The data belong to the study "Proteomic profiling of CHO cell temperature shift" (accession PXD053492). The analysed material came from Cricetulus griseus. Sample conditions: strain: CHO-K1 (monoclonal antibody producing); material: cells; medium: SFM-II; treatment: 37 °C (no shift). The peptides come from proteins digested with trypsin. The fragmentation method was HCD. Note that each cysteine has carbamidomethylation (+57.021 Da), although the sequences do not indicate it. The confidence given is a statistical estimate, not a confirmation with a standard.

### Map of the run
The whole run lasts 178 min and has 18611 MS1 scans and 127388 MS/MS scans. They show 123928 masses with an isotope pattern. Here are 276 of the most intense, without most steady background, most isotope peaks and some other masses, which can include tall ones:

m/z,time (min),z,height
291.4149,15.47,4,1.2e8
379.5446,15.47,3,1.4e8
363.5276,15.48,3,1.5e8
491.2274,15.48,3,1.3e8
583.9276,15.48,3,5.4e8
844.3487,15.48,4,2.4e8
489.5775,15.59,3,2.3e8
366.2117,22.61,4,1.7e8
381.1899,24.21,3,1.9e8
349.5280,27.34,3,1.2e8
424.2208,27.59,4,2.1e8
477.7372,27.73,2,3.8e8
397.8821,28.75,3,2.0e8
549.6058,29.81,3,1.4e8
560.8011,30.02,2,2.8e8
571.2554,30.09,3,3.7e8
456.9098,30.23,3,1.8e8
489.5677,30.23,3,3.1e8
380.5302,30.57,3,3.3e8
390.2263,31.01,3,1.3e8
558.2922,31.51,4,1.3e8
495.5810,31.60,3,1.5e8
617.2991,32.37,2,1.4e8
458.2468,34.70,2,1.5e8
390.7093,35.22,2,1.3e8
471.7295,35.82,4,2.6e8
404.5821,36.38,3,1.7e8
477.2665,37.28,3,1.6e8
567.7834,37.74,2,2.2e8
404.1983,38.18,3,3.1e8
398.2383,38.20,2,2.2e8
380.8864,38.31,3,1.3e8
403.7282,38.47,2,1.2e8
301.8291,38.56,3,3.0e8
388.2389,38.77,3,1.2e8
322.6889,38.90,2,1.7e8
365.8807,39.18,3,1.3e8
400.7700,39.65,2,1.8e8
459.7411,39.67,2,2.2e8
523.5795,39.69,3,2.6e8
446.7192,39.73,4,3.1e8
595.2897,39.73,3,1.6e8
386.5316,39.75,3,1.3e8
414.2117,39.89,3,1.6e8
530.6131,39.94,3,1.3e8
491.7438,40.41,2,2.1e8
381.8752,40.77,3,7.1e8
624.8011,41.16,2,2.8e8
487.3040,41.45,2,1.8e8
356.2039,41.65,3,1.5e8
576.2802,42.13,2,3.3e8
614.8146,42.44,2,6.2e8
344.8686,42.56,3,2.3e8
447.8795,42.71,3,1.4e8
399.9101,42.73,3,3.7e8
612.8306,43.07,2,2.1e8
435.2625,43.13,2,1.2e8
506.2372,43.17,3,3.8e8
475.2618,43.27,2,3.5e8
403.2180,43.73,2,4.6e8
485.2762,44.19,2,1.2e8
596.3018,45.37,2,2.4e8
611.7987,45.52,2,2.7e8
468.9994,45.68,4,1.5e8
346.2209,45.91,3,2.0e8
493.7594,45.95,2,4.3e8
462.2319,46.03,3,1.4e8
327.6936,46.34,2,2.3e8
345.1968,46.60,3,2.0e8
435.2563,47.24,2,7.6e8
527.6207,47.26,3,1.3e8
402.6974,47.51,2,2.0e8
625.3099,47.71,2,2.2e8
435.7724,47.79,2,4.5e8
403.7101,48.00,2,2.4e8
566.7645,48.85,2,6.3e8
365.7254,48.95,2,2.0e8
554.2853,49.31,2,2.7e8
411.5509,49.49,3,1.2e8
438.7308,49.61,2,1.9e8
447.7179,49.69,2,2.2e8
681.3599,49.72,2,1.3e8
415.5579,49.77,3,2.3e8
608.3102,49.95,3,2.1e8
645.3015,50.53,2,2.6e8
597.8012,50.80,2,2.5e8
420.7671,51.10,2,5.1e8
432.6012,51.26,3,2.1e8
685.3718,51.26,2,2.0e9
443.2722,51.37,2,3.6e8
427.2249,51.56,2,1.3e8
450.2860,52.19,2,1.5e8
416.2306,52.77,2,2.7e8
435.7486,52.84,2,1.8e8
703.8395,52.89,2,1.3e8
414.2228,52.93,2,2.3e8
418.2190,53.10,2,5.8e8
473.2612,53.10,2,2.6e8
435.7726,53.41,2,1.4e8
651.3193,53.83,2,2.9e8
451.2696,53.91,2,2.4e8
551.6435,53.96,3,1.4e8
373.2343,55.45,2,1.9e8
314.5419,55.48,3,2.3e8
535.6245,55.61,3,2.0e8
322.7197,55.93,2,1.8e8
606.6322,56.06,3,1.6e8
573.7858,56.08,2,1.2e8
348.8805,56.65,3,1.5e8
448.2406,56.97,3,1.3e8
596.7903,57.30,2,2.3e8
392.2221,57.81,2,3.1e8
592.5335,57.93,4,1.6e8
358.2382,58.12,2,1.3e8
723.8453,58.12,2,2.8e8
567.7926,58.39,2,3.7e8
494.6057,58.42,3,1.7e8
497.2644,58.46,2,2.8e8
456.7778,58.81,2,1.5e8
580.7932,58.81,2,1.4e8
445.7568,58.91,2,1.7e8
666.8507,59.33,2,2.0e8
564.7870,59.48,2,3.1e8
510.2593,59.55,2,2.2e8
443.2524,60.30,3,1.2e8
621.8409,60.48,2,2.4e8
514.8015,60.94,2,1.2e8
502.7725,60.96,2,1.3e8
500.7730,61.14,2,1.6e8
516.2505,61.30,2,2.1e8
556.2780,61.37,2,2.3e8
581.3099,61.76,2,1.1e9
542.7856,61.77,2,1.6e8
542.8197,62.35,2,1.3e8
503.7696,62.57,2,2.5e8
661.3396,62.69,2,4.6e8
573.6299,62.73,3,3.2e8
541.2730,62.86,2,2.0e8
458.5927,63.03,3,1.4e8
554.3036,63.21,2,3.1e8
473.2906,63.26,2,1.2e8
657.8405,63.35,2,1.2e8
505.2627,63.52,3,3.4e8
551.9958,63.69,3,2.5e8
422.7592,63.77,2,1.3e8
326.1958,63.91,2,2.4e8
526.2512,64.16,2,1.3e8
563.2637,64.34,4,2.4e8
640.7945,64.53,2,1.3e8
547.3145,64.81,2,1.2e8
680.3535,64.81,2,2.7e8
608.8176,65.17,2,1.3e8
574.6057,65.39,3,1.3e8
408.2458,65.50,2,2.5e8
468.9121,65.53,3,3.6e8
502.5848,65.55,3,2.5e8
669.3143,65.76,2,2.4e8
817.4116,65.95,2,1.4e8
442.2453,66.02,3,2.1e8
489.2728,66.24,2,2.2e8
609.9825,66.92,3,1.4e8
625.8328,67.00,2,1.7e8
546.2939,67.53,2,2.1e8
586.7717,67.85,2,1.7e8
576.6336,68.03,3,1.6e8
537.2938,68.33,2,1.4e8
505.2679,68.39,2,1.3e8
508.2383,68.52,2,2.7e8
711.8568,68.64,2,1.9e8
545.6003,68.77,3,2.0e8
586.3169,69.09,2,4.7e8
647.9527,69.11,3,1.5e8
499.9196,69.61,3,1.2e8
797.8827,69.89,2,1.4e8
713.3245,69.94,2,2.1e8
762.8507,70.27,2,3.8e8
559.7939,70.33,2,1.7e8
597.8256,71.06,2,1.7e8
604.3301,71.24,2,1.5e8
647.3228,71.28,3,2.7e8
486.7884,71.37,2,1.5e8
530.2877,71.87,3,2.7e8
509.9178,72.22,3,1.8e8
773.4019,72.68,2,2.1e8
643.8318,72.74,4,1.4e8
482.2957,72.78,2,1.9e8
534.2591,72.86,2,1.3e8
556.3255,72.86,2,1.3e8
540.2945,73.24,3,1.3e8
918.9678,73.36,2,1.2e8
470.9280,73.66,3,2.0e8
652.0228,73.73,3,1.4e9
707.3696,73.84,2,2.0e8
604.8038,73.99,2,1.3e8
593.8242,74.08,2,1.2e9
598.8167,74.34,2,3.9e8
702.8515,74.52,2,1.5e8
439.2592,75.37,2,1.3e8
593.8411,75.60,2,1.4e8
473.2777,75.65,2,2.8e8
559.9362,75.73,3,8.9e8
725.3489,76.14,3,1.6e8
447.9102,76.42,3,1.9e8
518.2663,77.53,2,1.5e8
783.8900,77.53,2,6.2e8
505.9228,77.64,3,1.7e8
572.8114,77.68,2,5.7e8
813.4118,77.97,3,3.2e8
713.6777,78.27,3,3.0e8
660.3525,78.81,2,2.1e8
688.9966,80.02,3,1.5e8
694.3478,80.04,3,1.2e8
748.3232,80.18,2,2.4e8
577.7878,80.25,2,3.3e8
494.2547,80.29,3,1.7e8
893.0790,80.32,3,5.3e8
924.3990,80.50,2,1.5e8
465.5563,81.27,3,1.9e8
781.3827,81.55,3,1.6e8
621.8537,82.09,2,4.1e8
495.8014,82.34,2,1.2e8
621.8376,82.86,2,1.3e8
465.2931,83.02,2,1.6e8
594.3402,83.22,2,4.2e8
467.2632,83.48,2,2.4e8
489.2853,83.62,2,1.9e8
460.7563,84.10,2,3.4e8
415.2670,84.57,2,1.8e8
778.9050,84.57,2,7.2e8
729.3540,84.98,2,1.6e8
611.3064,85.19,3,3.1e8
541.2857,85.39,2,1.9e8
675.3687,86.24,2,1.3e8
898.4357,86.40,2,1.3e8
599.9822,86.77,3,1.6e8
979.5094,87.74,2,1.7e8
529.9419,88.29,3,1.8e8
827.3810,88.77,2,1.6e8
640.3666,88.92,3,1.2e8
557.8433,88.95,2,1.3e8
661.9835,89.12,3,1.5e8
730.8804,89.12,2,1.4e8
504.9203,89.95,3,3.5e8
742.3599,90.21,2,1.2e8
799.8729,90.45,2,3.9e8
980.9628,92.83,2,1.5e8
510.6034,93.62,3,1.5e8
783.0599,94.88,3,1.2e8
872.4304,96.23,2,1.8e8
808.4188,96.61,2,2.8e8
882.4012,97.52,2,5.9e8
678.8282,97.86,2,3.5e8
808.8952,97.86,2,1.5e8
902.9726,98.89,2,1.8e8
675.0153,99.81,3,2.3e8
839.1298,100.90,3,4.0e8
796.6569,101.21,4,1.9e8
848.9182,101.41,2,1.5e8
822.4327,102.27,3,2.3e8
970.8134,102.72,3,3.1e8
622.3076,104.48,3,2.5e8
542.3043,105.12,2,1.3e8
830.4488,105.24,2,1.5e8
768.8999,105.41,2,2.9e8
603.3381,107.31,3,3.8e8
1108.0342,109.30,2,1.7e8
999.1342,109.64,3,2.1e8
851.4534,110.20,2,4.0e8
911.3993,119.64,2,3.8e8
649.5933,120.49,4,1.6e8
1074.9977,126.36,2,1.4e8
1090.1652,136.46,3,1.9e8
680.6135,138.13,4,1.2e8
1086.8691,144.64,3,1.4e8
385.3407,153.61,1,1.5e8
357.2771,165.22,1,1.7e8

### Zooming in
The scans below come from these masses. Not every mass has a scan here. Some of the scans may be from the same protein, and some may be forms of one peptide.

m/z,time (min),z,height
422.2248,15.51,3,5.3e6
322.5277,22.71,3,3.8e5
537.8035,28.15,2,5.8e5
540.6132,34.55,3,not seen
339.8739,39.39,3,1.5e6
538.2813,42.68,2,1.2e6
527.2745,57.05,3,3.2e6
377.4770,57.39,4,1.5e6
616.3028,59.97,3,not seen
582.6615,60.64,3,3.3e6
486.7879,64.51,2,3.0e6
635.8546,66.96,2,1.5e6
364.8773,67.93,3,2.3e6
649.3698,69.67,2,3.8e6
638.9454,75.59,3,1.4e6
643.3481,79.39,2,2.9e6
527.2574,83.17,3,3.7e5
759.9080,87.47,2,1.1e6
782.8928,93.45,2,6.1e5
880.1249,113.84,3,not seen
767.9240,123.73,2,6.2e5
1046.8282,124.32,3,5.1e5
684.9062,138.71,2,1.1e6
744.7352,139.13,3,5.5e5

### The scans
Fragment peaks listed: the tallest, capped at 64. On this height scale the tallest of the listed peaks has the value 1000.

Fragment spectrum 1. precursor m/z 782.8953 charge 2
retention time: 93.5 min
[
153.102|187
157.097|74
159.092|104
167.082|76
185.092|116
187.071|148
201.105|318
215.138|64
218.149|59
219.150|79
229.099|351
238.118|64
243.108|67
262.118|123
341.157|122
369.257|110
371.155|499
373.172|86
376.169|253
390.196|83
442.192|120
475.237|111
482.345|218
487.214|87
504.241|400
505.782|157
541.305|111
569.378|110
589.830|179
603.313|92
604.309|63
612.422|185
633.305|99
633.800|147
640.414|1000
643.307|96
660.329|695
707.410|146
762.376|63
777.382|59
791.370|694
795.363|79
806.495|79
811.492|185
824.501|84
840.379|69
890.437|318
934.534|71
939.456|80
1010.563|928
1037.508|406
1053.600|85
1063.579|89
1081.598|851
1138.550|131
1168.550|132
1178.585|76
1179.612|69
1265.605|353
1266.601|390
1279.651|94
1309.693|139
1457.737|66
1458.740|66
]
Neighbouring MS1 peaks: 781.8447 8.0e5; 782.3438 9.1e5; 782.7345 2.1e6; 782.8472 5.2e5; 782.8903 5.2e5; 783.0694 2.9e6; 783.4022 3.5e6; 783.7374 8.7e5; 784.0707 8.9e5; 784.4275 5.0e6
Assignment: GEVTDENIFSAALAK
Match probability: 0.90
Annotation:
ion	m/z
y2	218.149
y7	707.410
y9	934.534
y10	1063.579
y12	1279.651
b2	187.071
b8-18	840.379
Probable second peptide in the scan: RVIISAPSADAPMFVMGVNQDK, 3+, precursor 782.73. Ions: y3 390.196, b4 482.345, y4 504.241, b5 569.378, b6 640.414, y6 660.329, y7 791.370, b8 824.501, y8 890.437, b10 1010.563, y9 1037.508, b11 1081.598, y10 1168.550, y11 1265.605, b13 1309.693

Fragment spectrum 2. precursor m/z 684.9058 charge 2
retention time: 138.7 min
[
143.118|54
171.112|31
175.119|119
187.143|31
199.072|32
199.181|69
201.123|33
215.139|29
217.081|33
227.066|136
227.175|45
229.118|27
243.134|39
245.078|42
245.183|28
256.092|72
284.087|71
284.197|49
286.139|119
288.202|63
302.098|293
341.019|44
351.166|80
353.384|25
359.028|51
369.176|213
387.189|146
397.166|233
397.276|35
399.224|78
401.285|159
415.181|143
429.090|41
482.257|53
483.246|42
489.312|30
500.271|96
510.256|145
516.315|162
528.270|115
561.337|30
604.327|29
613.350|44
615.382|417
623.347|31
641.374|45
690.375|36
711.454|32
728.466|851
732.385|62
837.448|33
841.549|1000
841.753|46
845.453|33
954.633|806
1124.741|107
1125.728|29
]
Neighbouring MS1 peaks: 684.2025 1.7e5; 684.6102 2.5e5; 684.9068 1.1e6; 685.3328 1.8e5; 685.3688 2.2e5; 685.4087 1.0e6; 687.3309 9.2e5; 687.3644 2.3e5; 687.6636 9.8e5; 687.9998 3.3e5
Assignment: EDGLLLLVDLIR
Match probability: 0.99
Annotation:
ion	m/z
y1	175.119
y2	288.202
y3	401.285
y4	516.315
y5	615.382
y6	728.466
y7	841.549
y8	954.633
y10	1124.741
b2	245.078
b3	302.098
b4	415.181
b5	528.270
b2-18	227.066
b3-18	284.087
b4-18	397.166
b5-18	510.256
b6-18	623.347
a2	217.081
a4	387.189
a5	500.271
int(GL-28)	143.118
int(GL)	171.112
int(LL-28)	199.181
int(DL-28)	201.123
int(LL)	227.175
int(DL)	229.118
int(GLL)	284.197
int(DGL)	286.139
int(DGLL)	399.224

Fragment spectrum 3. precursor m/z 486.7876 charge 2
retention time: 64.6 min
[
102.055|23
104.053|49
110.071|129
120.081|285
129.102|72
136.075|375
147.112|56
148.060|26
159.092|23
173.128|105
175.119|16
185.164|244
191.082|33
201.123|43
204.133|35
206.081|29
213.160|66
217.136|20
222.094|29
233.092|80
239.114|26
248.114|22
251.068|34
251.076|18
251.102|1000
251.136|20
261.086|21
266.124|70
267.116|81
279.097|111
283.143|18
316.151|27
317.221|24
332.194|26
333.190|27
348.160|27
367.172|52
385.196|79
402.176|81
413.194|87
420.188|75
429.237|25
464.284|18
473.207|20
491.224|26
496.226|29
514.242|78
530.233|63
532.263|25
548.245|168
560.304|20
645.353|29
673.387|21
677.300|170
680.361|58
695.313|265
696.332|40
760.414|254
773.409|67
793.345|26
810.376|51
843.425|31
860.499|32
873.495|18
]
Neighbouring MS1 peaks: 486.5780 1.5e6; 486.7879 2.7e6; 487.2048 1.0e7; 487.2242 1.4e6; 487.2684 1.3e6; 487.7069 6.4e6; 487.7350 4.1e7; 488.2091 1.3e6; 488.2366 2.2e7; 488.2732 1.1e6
Assignment: VISLDIQGK
Match probability: 0.90
Annotation:
ion	m/z
y1	147.112
y2	204.133
y3	332.194
y5	560.304
y6	673.387
y7	760.414
y8	873.495
b2	213.160
y1-18	129.102
a2	185.164

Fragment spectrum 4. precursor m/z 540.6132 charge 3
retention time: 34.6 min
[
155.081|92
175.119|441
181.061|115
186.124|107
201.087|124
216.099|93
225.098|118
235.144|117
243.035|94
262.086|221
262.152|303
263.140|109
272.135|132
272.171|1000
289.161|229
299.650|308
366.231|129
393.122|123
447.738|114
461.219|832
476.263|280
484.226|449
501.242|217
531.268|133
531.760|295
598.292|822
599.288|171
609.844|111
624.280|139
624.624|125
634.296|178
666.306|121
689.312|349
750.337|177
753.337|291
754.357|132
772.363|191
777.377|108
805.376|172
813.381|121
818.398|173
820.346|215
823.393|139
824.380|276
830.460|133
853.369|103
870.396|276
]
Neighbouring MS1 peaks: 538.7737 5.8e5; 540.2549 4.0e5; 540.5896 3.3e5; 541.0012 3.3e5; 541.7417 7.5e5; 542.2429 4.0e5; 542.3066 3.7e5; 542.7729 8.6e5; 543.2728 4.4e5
Assignment: SHKPLMLSQPPDNR
Match probability: 0.90
Annotation:
ion	m/z
y1	175.119
y2	289.161
y4	501.242
y5	598.292
y5(2+)	299.650
y7	813.381
b2	225.098
y2-17	272.135

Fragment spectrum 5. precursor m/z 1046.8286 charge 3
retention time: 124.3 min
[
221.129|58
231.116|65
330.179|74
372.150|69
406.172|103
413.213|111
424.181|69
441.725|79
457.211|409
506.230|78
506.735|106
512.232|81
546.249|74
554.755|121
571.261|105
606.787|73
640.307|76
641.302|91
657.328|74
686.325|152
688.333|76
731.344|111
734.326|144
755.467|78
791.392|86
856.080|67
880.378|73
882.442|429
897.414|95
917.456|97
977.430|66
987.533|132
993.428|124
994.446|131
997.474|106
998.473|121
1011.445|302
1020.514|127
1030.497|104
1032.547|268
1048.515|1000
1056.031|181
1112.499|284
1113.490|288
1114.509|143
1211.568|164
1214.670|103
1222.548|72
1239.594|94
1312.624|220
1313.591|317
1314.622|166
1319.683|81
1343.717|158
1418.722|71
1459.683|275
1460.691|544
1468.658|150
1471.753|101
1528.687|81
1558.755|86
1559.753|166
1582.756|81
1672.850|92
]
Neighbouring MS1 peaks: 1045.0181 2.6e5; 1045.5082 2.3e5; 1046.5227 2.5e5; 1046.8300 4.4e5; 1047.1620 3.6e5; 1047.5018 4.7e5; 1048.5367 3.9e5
Assignment: QAGPSAQQENPMLDLVFTVDDPVSWHEK
Match probability: 0.90
Annotation:
ion	m/z
y3	413.213
y5	686.325
y7	882.442
y7(2+)	441.725
y8	997.474
y9	1112.499
y10	1211.568
y11	1312.624
y12	1459.683
y13	1558.755
b7	640.307
b9	897.414
b10	1011.445
b5-17	424.181
b9-17	880.378
b10-18	993.428
int(QEN)	372.150
int(PMLD)	457.211
y8 iso1	998.473

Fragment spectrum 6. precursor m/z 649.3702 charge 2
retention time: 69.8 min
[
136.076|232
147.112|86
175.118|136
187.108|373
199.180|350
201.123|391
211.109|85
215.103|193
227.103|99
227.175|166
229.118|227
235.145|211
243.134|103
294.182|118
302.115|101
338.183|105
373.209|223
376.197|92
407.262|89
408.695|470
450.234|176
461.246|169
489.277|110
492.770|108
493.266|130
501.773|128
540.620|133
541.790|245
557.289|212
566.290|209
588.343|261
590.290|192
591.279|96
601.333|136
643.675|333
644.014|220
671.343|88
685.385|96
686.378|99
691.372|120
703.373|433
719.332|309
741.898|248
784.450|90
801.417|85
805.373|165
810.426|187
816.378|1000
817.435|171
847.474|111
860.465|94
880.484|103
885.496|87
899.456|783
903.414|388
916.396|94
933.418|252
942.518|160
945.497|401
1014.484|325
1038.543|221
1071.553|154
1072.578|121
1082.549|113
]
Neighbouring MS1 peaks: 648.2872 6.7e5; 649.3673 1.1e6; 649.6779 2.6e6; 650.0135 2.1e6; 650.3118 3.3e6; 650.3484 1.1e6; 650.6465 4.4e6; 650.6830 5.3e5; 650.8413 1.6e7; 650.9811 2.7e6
Assignment: LLEGTVVNVPEK
Match probability: 0.90
Annotation:
ion	m/z
y1	147.112
y3	373.209
y6	685.385
y7	784.450
y8	885.496
y9	942.518
y10	1071.553
b2	227.175
a2	199.180
Probable second peptide in the scan: DVAKEFDQLSPEESQAR, 3+, precursor 650.31. Ions: y1 175.118, b2 215.103, y4 461.246, y6 719.332, y7 816.378, y8 903.414, b8 933.418

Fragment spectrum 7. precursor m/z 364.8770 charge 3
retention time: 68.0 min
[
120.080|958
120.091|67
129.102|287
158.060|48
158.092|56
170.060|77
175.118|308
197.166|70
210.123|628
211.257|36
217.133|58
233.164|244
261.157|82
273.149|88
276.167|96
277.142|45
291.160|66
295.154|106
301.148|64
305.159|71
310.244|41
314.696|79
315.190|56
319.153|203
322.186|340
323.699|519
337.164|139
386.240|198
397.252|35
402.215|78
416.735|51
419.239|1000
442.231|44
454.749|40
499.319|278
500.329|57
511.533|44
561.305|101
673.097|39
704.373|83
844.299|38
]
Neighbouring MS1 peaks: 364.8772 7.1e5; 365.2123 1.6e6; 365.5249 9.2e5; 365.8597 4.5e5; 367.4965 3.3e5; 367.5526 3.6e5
Assignment: FLKDGLPFR
Match probability: 0.99
Annotation:
ion	m/z
y1	175.118
y2	322.186
y3	419.239
y3(2+)	210.123
y6	704.373
y7(2+)	416.735
b2	261.157
b5	561.305
y1-17	158.092
y2-17	305.159
y3-17	402.215
a2	233.164
int(KDG)	301.148
immonium F	120.080

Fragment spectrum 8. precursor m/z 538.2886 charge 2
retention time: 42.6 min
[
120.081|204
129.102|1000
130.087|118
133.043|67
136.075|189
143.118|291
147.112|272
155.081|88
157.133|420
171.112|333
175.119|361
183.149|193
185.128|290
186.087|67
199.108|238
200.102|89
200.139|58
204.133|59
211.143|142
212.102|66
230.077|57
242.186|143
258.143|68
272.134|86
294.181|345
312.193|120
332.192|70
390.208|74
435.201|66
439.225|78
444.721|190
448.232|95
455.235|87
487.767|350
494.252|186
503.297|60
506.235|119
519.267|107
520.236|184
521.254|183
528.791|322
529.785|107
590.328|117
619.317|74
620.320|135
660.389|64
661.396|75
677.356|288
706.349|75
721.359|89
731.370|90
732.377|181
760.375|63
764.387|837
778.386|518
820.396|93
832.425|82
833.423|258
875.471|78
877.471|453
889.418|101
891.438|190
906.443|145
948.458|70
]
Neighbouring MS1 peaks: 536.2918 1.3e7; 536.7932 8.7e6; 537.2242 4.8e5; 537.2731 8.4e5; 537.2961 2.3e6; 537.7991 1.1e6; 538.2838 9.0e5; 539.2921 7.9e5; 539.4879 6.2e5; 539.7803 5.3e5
Assignment: TPLSSSLSQR
Match probability: 0.99
Annotation:
ion	m/z
y1	175.119
y3	390.208
y4	503.297
y5	590.328
y6	677.356
y7	764.387
y8	877.471
y9(2+)	487.767
b2	199.108
b3	312.193
b3-18	294.181
a2	171.112
prec-17(2+)	529.785

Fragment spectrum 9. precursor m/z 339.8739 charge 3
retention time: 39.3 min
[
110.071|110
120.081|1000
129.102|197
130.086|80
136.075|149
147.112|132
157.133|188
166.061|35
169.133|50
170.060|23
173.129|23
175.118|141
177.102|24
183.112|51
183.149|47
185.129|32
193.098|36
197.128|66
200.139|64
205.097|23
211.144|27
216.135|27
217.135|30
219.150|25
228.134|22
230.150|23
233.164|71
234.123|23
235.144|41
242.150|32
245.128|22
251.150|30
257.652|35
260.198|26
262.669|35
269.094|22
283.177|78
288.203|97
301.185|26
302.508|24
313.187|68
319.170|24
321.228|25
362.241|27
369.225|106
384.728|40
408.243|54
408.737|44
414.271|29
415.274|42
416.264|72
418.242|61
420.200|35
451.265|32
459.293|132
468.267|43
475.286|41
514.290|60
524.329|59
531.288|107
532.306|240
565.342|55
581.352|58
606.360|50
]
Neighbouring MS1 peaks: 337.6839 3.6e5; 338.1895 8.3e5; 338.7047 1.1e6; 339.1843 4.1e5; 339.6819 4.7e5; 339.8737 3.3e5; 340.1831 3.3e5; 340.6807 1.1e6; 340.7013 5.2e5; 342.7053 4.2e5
Assignment: ALQVFPSKK
Match probability: 0.99
Annotation:
ion	m/z
y1	147.112
y3	362.241
y4	459.293
y4(2+)	230.150
y5	606.360
b2	185.129
b3	313.187
y1-18	129.102
y1-17	130.086
y7-18(2+)	408.243
y7-17(2+)	408.737
a2	157.133
immonium F	120.081

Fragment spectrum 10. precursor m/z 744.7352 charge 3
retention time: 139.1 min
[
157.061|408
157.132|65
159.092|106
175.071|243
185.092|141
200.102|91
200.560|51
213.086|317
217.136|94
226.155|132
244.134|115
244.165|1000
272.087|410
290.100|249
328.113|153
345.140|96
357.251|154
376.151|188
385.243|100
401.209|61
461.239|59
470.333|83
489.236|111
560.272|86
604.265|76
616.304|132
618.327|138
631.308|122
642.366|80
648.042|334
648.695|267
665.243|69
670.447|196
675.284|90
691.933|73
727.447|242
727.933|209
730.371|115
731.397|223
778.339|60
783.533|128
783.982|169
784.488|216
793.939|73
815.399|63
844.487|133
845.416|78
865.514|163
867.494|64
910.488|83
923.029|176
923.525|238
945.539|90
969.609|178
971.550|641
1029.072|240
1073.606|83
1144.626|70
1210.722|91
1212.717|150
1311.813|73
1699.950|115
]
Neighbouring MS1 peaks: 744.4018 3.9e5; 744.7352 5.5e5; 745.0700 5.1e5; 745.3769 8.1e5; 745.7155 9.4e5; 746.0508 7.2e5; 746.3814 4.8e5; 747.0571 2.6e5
Assignment: SSDPDYLAAVDKWLTVLLPK picked at isotope +1
Match probability: 0.99
Annotation:
ion	m/z
y2	244.165
y3	357.251
y4	470.333
y6	670.447
y7	783.533
y8	969.609
y10	1212.717
y11	1311.813
y12(2+)	691.933
y13(2+)	727.447
y14(2+)	783.982
y15(2+)	865.514
y16(2+)	923.029
y17(2+)	971.550
y17(3+)	648.042
y18(2+)	1029.072
b2	175.071
b3	290.100
b6	665.243
b7	778.339
y2-18	226.155
b2-18	157.061
b3-18	272.087
int(DP-28)	185.092
int(DP)	213.086
int(DPD)	328.113
int(PDY)	376.151
int(PDYL)	489.236
int(PDYLA)	560.272
int(PDYLAA)	631.308
immonium W	159.092
y14(2+) iso1	784.488
y16(2+) iso1	923.525

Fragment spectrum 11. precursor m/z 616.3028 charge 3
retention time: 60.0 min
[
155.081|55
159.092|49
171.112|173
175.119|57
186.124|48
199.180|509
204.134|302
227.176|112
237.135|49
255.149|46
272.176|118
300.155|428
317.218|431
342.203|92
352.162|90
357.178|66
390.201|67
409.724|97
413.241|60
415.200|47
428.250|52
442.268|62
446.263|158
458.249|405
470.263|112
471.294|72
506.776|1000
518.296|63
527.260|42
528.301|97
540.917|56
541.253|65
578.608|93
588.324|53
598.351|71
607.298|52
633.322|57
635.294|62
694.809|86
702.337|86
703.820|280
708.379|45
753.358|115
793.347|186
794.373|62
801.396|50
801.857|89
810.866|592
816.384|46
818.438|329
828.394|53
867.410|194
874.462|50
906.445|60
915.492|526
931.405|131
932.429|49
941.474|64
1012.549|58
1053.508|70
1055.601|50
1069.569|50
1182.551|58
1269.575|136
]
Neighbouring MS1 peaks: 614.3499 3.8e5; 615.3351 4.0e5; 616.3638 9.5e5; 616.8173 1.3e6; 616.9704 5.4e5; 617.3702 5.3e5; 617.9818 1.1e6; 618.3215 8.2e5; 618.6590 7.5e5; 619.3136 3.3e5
Assignment: LIDVHSEFLCDKNEK
Match probability: 0.99
Annotation:
ion	m/z
y3	390.201
y4	518.296
y5	633.322
y6	793.347
y7	906.445
y8	1053.508
y8(2+)	527.260
y9	1182.551
y10	1269.575
y10(2+)	635.294
y11(2+)	703.820
y12(2+)	753.358
y13(2+)	810.866
y13(3+)	540.917
y14(2+)	867.410
y14(3+)	578.608
b2	227.176
b3	342.203
b8	941.474
y11-18(2+)	694.809
y13-18(2+)	801.857
a2	199.180
int(DVH)	352.162
y13(3+) iso1	541.253

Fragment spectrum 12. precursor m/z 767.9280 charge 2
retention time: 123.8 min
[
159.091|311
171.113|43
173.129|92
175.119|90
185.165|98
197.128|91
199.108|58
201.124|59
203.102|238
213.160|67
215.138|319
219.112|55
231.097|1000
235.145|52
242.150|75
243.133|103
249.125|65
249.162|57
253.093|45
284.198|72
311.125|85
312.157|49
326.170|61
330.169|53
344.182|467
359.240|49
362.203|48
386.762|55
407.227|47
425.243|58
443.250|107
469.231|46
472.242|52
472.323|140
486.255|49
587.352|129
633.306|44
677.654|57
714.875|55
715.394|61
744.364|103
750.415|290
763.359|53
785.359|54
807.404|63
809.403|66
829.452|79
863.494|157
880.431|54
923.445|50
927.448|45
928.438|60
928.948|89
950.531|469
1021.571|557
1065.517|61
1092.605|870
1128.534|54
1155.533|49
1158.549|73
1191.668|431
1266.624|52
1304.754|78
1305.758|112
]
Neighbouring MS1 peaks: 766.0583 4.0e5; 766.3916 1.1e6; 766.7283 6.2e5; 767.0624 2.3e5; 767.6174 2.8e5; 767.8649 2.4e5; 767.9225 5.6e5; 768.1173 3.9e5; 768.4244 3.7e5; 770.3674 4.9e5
Assignment: TEIVAASLYDLLAR
Match probability: 0.99
Annotation:
ion	m/z
y1	175.119
y3	359.240
y4	472.323
y5	587.352
y6	750.415
y7	863.494
y8	950.531
y9	1021.571
y10	1092.605
y11	1191.668
y12	1304.754
b2	231.097
b3	344.182
b4	443.250
b3-18	326.170
b4-18	425.243
a2	203.102
int(VA)	171.113
int(SL-28)	173.129
int(IV-28)	185.165
int(SL)	201.124
int(IV)	213.160
int(EI-28)	215.138
int(VAA)	242.150
int(EI)	243.133
int(IVA)	284.198
y12 iso1	1305.758

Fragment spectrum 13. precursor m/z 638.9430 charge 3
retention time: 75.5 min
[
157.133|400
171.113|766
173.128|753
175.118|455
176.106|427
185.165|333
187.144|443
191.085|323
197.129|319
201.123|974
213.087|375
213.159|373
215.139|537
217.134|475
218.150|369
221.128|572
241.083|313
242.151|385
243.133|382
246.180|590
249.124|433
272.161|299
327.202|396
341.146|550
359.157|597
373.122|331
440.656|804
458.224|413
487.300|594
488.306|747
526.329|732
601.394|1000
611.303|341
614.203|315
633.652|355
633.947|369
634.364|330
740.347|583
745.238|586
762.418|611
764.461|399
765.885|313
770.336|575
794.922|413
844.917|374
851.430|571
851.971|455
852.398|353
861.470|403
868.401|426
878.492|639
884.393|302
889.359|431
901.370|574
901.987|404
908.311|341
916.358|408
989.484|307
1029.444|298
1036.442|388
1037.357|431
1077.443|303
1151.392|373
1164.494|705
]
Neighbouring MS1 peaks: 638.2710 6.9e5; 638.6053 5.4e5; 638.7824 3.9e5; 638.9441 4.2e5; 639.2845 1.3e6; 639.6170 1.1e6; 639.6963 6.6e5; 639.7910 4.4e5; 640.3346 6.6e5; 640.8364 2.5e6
Assignment: MSCHNDYENYIEIVK
Match probability: 0.90
Annotation:
ion	m/z
y2	246.180
y4	488.306
y5	601.394
y6	764.461
y7	878.492
b6	745.238
b6(2+)	373.122
b7	908.311
b8	1037.357
b9	1151.392
y7-17	861.470
a2	191.085

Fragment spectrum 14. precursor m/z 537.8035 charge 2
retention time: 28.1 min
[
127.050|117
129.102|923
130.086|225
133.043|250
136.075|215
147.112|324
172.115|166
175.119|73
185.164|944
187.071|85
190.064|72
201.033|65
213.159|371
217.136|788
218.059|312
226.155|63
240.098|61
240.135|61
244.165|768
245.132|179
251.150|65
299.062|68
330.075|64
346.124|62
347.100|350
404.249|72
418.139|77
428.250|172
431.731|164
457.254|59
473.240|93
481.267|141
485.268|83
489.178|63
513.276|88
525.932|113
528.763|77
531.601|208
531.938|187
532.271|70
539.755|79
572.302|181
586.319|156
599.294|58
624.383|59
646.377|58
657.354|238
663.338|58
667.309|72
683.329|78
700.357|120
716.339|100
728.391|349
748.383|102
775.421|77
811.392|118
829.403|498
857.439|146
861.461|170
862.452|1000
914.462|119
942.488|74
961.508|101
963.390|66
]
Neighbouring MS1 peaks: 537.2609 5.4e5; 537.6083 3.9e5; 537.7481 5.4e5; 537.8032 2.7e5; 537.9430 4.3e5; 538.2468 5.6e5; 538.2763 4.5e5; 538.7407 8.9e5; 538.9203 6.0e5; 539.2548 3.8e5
Assignment: unknown

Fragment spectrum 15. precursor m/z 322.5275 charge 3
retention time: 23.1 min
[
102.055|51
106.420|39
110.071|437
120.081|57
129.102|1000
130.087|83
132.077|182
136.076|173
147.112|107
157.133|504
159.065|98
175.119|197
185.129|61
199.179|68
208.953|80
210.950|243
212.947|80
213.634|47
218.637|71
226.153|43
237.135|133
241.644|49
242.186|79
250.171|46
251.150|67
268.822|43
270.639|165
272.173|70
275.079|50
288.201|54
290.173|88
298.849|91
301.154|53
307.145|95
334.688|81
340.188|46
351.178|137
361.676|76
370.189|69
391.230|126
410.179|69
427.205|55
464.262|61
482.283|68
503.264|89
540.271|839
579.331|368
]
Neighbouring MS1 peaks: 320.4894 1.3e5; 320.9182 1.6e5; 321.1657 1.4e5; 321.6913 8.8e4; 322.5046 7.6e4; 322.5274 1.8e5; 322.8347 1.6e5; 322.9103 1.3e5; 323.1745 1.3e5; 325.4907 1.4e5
Assignment: ALLKPHMR
Match probability: 0.95
Annotation:
ion	m/z
y1	175.119
y4	540.271
y4(2+)	270.639
y5(2+)	334.688
y6(2+)	391.230
y7(3+)	298.849
b2	185.129
a2	157.133
immonium H	110.071

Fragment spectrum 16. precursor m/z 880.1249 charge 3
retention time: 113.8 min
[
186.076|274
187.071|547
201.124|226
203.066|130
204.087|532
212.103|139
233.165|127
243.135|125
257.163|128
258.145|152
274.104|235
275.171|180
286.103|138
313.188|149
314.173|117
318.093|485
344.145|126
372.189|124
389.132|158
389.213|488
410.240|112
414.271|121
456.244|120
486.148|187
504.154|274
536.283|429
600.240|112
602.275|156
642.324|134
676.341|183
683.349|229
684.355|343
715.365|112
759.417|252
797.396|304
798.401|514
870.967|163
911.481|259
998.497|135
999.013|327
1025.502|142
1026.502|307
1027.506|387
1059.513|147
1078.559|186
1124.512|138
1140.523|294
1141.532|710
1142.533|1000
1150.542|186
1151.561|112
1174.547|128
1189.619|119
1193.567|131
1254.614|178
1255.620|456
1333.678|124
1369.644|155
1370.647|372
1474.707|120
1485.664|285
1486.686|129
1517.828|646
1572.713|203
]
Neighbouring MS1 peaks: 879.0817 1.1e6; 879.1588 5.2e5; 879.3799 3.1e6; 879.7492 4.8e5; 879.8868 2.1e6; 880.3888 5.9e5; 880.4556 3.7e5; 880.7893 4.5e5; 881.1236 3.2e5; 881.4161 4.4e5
Assignment: IFGPTIVAHTVPNPDPVTMFQDIK picked at isotope +1
Match probability: 0.30
Other possibilities: IFGPTIVAHTVPN[Deamidated]PDPVTMFQDIK (confidence 0.25); another sequence or form (confidence 0.45)
Annotation for the leading candidate:
ion	m/z
y9	1078.559
y10	1193.567
b22(2+)	1189.619
y4-18(2+)	243.135
a2	233.165

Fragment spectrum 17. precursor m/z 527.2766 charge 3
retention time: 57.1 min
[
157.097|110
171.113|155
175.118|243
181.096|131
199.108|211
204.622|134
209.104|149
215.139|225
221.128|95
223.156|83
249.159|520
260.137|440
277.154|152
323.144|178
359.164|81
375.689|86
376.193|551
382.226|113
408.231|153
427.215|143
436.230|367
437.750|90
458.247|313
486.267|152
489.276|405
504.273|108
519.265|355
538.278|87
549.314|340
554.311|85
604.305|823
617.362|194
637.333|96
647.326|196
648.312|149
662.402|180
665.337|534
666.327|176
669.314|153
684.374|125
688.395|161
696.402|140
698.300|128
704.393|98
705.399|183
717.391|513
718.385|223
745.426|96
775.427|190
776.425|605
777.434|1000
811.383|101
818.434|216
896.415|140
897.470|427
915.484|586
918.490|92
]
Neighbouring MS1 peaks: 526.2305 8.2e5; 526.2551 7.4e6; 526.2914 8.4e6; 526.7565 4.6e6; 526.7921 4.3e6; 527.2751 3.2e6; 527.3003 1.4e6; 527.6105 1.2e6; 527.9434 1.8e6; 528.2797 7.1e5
Assignment: HANITQPTLDLGSGR
Match probability: 0.99
Annotation:
ion	m/z
y1	175.118
y4	376.193
y5	489.276
y6	604.305
y7	717.391
y8	818.434
y9	915.484
y9(2+)	458.247
b2	209.104
b3	323.144
b4	436.230
b6	665.337
y4-17	359.164
y9-18	897.470
b5-18	519.265
b5-18(2+)	260.137
b6-18	647.326
b6-17	648.312
b13-17(2+)	666.327
int(LG)	171.113
int(PT-18)	181.096
int(PT)	199.108
int(IT)	215.139
int(PTLD)	427.215
Probable second peptide in the scan: HLAGLGLTEAIDKNK, 3+, precursor 527.30. Ions: b6 549.314, y5 617.362, y6 688.395, y8 918.490

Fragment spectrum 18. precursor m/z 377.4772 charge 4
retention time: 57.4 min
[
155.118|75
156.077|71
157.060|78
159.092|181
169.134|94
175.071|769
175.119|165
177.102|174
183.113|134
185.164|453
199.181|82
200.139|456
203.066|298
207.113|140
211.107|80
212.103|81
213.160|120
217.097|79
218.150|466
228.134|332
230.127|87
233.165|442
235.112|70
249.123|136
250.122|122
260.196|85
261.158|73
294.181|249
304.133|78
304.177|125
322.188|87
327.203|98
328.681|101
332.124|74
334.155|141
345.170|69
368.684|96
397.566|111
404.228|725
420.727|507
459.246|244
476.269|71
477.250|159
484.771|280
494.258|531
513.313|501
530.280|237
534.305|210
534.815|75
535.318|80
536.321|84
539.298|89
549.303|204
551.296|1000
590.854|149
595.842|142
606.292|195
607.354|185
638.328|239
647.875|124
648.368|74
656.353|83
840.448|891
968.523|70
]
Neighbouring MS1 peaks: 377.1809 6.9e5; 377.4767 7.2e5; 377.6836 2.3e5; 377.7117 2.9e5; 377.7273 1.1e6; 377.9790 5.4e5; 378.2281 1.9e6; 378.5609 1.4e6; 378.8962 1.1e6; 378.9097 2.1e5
Assignment: VLNIVKPNVAHFR
Match probability: 0.99
Annotation:
ion	m/z
y1	175.119
y2	322.188
y3	459.246
y3(2+)	230.127
y4	530.280
y7	840.448
y7(2+)	420.727
y8	968.523
y8(2+)	484.771
y9(2+)	534.305
y10(2+)	590.854
y11(2+)	647.875
b2	213.160
b3	327.203
y2-18	304.177
y8-17(2+)	476.269
a2	185.164

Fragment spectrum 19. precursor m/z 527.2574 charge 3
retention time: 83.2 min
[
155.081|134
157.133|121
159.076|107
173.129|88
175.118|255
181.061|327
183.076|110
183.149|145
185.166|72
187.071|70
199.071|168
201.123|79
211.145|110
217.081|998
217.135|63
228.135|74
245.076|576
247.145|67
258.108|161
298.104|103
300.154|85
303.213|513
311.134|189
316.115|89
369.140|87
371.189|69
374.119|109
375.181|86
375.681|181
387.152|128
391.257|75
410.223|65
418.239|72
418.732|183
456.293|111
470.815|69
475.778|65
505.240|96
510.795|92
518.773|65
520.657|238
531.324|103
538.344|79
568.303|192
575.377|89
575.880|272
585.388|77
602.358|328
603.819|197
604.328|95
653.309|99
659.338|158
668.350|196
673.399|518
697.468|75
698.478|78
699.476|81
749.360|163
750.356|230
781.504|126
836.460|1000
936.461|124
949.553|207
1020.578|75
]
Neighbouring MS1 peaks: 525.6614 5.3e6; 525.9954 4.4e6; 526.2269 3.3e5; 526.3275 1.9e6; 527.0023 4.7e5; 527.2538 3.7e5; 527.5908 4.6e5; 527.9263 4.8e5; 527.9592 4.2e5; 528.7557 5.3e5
Assignment: DEEADAIYAALDKR
Match probability: 0.99
Annotation:
ion	m/z
y1	175.118
y2	303.213
y3	418.239
y4	531.324
y5	602.358
y6	673.399
y7	836.460
y7(2+)	418.732
y8	949.553
y9	1020.578
y9(2+)	510.795
y10(2+)	568.303
y11(2+)	603.819
y12(2+)	668.350
b2	245.076
b3	374.119
y7-17(2+)	410.223
y12-18(2+)	659.338
a2	217.081
int(AD-28)	159.076
int(AD)	187.071
int(ADA)	258.108
int(EAD-18)	298.104
int(DAI)	300.154
int(EAD)	316.115
int(ADAI)	371.189
int(EADA)	387.152

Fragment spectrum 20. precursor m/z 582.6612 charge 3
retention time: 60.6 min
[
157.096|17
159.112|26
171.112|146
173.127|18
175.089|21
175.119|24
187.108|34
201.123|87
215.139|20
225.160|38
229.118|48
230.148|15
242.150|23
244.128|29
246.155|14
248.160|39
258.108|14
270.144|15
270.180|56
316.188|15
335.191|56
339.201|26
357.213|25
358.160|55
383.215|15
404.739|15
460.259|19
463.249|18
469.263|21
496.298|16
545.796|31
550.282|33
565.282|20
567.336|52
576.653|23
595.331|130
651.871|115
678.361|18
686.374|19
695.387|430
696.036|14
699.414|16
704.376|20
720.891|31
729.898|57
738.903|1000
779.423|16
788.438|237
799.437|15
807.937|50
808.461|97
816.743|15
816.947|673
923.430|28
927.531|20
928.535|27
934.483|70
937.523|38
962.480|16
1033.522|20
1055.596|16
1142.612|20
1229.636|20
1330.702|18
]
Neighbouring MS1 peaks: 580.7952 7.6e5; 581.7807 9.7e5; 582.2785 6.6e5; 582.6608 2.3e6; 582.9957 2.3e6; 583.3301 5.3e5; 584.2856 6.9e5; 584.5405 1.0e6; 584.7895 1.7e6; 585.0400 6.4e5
Assignment: LGVSSIVRPSSISQSTK
Match probability: 0.99
Annotation:
ion	m/z
y2	248.160
y3	335.191
y4	463.249
y5	550.282
y9	934.483
y10(2+)	545.796
y11(2+)	595.331
y12(2+)	651.871
y13(2+)	695.387
y14(2+)	738.903
y15(2+)	788.438
y16(2+)	816.947
b2	171.112
b3	270.180
b4	357.213
y2-18	230.148
y14-18(2+)	729.898
y16-18(2+)	807.937
b4-18	339.201
prec-18(3+)	576.653
int(GV)	157.096
int(VS-28)	159.112
int(SI-28)	173.127
int(VS)	187.108
int(SI)	201.123
int(GVS)	244.128

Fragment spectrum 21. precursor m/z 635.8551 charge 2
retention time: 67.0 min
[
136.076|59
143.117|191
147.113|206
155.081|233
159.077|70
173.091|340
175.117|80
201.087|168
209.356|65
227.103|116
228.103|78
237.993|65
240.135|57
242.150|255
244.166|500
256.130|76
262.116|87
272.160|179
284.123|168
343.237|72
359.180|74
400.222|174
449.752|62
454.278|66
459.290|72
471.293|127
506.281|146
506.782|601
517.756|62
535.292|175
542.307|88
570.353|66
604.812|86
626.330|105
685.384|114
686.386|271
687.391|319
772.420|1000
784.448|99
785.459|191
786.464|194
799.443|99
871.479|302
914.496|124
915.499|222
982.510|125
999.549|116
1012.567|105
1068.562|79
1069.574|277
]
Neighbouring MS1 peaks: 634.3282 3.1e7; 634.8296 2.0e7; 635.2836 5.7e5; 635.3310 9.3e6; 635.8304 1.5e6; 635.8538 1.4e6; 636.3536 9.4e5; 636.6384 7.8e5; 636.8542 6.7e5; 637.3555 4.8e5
Assignment: SAIQVPTDLAQK
Match probability: 0.99
Annotation:
ion	m/z
y1	147.113
y4	459.290
y7	772.420
y8	871.479
y9	999.549
b2	159.077
b3	272.160
b4	400.222
y9-17	982.510
a3	244.166

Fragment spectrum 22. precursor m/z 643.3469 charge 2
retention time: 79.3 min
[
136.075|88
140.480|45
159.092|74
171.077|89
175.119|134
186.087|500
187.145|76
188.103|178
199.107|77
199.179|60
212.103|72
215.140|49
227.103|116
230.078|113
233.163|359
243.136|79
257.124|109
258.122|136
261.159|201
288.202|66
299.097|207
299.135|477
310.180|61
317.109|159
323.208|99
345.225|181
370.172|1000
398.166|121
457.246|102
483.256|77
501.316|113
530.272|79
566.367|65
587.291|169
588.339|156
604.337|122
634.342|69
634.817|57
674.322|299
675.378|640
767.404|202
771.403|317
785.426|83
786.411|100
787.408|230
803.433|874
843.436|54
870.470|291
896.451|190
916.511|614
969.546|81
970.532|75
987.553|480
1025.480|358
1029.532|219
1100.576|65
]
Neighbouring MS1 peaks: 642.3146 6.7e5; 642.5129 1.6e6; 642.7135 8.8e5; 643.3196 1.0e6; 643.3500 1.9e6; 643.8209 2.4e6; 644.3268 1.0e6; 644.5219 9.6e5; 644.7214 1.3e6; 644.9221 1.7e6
Assignment: [Acetyl]-AGQALQSSGVGLR
Match probability: 0.99
Annotation:
ion	m/z
y1	175.119
y2	288.202
y3	345.225
y5	501.316
y6	588.339
y7	675.378
y8	803.433
y9	916.511
y10	987.553
b2	171.077
b3	299.135
b4	370.172
b5	483.256
y8-18	785.426
y8-17	786.411
y10-18	969.546
y10-17	970.532
prec-18(2+)	634.342
int(GQ)	186.087
int(GQA)	257.124
Probable second peptide in the scan: WAIELSGPGGGSR, 2+, precursor 643.82. Ions: b2 258.122, y7 587.291, y8 674.322, y9 787.408, y11 1029.532, y12 1100.576

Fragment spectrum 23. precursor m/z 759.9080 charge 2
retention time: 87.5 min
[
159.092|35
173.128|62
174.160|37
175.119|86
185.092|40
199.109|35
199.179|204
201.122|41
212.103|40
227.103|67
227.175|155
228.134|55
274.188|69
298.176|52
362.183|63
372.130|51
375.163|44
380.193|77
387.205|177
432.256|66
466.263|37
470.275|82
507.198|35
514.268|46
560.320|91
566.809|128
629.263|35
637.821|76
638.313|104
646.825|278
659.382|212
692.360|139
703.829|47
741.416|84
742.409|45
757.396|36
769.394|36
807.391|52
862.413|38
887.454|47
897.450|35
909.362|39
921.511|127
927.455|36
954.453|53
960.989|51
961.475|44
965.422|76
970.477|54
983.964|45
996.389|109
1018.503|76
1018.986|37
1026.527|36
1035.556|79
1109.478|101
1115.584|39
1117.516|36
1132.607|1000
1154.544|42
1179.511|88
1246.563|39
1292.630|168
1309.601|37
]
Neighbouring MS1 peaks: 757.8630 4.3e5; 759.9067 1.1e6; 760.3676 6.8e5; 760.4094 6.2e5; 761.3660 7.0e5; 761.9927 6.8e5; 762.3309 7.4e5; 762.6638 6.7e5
Assignment: LLCPNYVVQLSGR
Match probability: 0.99
Annotation:
ion	m/z
y1	175.119
y4	432.256
y6	659.382
y8	921.511
y9	1035.556
y10	1132.607
y10(2+)	566.809
y11	1292.630
y11(2+)	646.825
b2	227.175
b3	387.205
y10-17	1115.584
y11-18(2+)	637.821
y11-17(2+)	638.313
a2	199.179
int(LS-28)	173.128
int(LS)	201.122
int(PN)	212.103
int(VQ)	228.134
int(PNY)	375.163

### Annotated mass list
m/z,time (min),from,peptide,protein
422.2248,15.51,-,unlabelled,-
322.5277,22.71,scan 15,ALLKPHMR,Polynucleotide 5'-hydroxyl-kinase NOL9 (A0A8C2QN95)
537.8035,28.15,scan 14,unlabelled,-
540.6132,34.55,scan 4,SHKPLMLSQPPDNR,Rab33b
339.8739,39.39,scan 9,ALQVFPSKK,Pre-mRNA-processing factor 6 (A0A8C2MW44)
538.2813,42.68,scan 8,TPLSSSLSQR,Racgap1
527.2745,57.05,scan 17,HANITQPTLDLGSGR,Polynucleotide 5'-hydroxyl-kinase NOL9 (A0A8C2QN95)
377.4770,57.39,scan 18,VLNIVKPNVAHFR,Tamm41
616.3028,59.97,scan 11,LIDVHSEFLCDKNEK,Polynucleotide 5'-hydroxyl-kinase NOL9 (A0A8C2QN95)
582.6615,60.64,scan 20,LGVSSIVRPSSISQSTK,Tamm41
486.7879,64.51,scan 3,VISLDIQGK,Glb1
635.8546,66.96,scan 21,SAIQVPTDLAQK,Rab33b
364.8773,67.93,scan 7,FLKDGLPFR,Glb1
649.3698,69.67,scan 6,LLEGTVVNVPEK,Clpx
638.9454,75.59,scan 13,MSCHNDYENYIEIVK,Polynucleotide 5'-hydroxyl-kinase NOL9 (A0A8C2QN95)
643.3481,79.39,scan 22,[Acetyl]-AGQALQSSGVGLR,Tamm41
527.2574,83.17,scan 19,DEEADAIYAALDKR,Pre-mRNA-processing factor 6 (A0A8C2MW44)
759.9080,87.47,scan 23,LLCPNYVVQLSGR,Polynucleotide 5'-hydroxyl-kinase NOL9 (A0A8C2QN95)
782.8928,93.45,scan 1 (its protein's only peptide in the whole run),GEVTDENIFSAALAK,Voltage-gated delayed rectifier potassium channel KCNH4 (G3HLW6) (rests on one peptide)
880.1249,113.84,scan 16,IFGPTIVAHTVPNPDPVTMFQDIK picked at isotope +1 (only a guess),"Racgap1, if the peptide is right"
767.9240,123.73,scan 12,TEIVAASLYDLLAR,Glb1
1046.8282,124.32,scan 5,QAGPSAQQENPMLDLVFTVDDPVSWHEK,Tamm41
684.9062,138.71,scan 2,EDGLLLLVDLIR,Polynucleotide 5'-hydroxyl-kinase NOL9 (A0A8C2QN95)
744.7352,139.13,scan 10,SSDPDYLAAVDKWLTVLLPK picked at isotope +1,Glb1

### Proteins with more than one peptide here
- Scans 2, 11, 13, 15, 17 and 23: 6 peptides of Polynucleotide 5'-hydroxyl-kinase NOL9 (A0A8C2QN95). These scans cover residues 251-265, 339-346, 516-530, 552-576 and 636-650 of its 836 residues.
- Scans 3, 7, 10 and 12: 4 peptides of Beta-galactosidase (Glb1, A0A8C2MFC6). These scans cover residues 41-49, 149-168, 286-299 and 461-469 of its 668 residues.
- Scans 4 and 21: 2 peptides of small monomeric GTPase (Rab33b, G3HAT4). These scans cover residues 154-165 and 201-214 of its 229 residues.
- Scans 5, 18, 20 and 22: 4 peptides of Phosphatidate cytidylyltransferase, mitochondrial (Tamm41, G3HVG5). These scans cover residues 2-14, 37-64, 201-213 and 291-307 of its 337 residues.
- Scans 9 and 19: 2 peptides of Pre-mRNA-processing factor 6 (LOC100767706, A0A8C2MW44). These scans cover residues 98-111 and 566-574 of its 941 residues.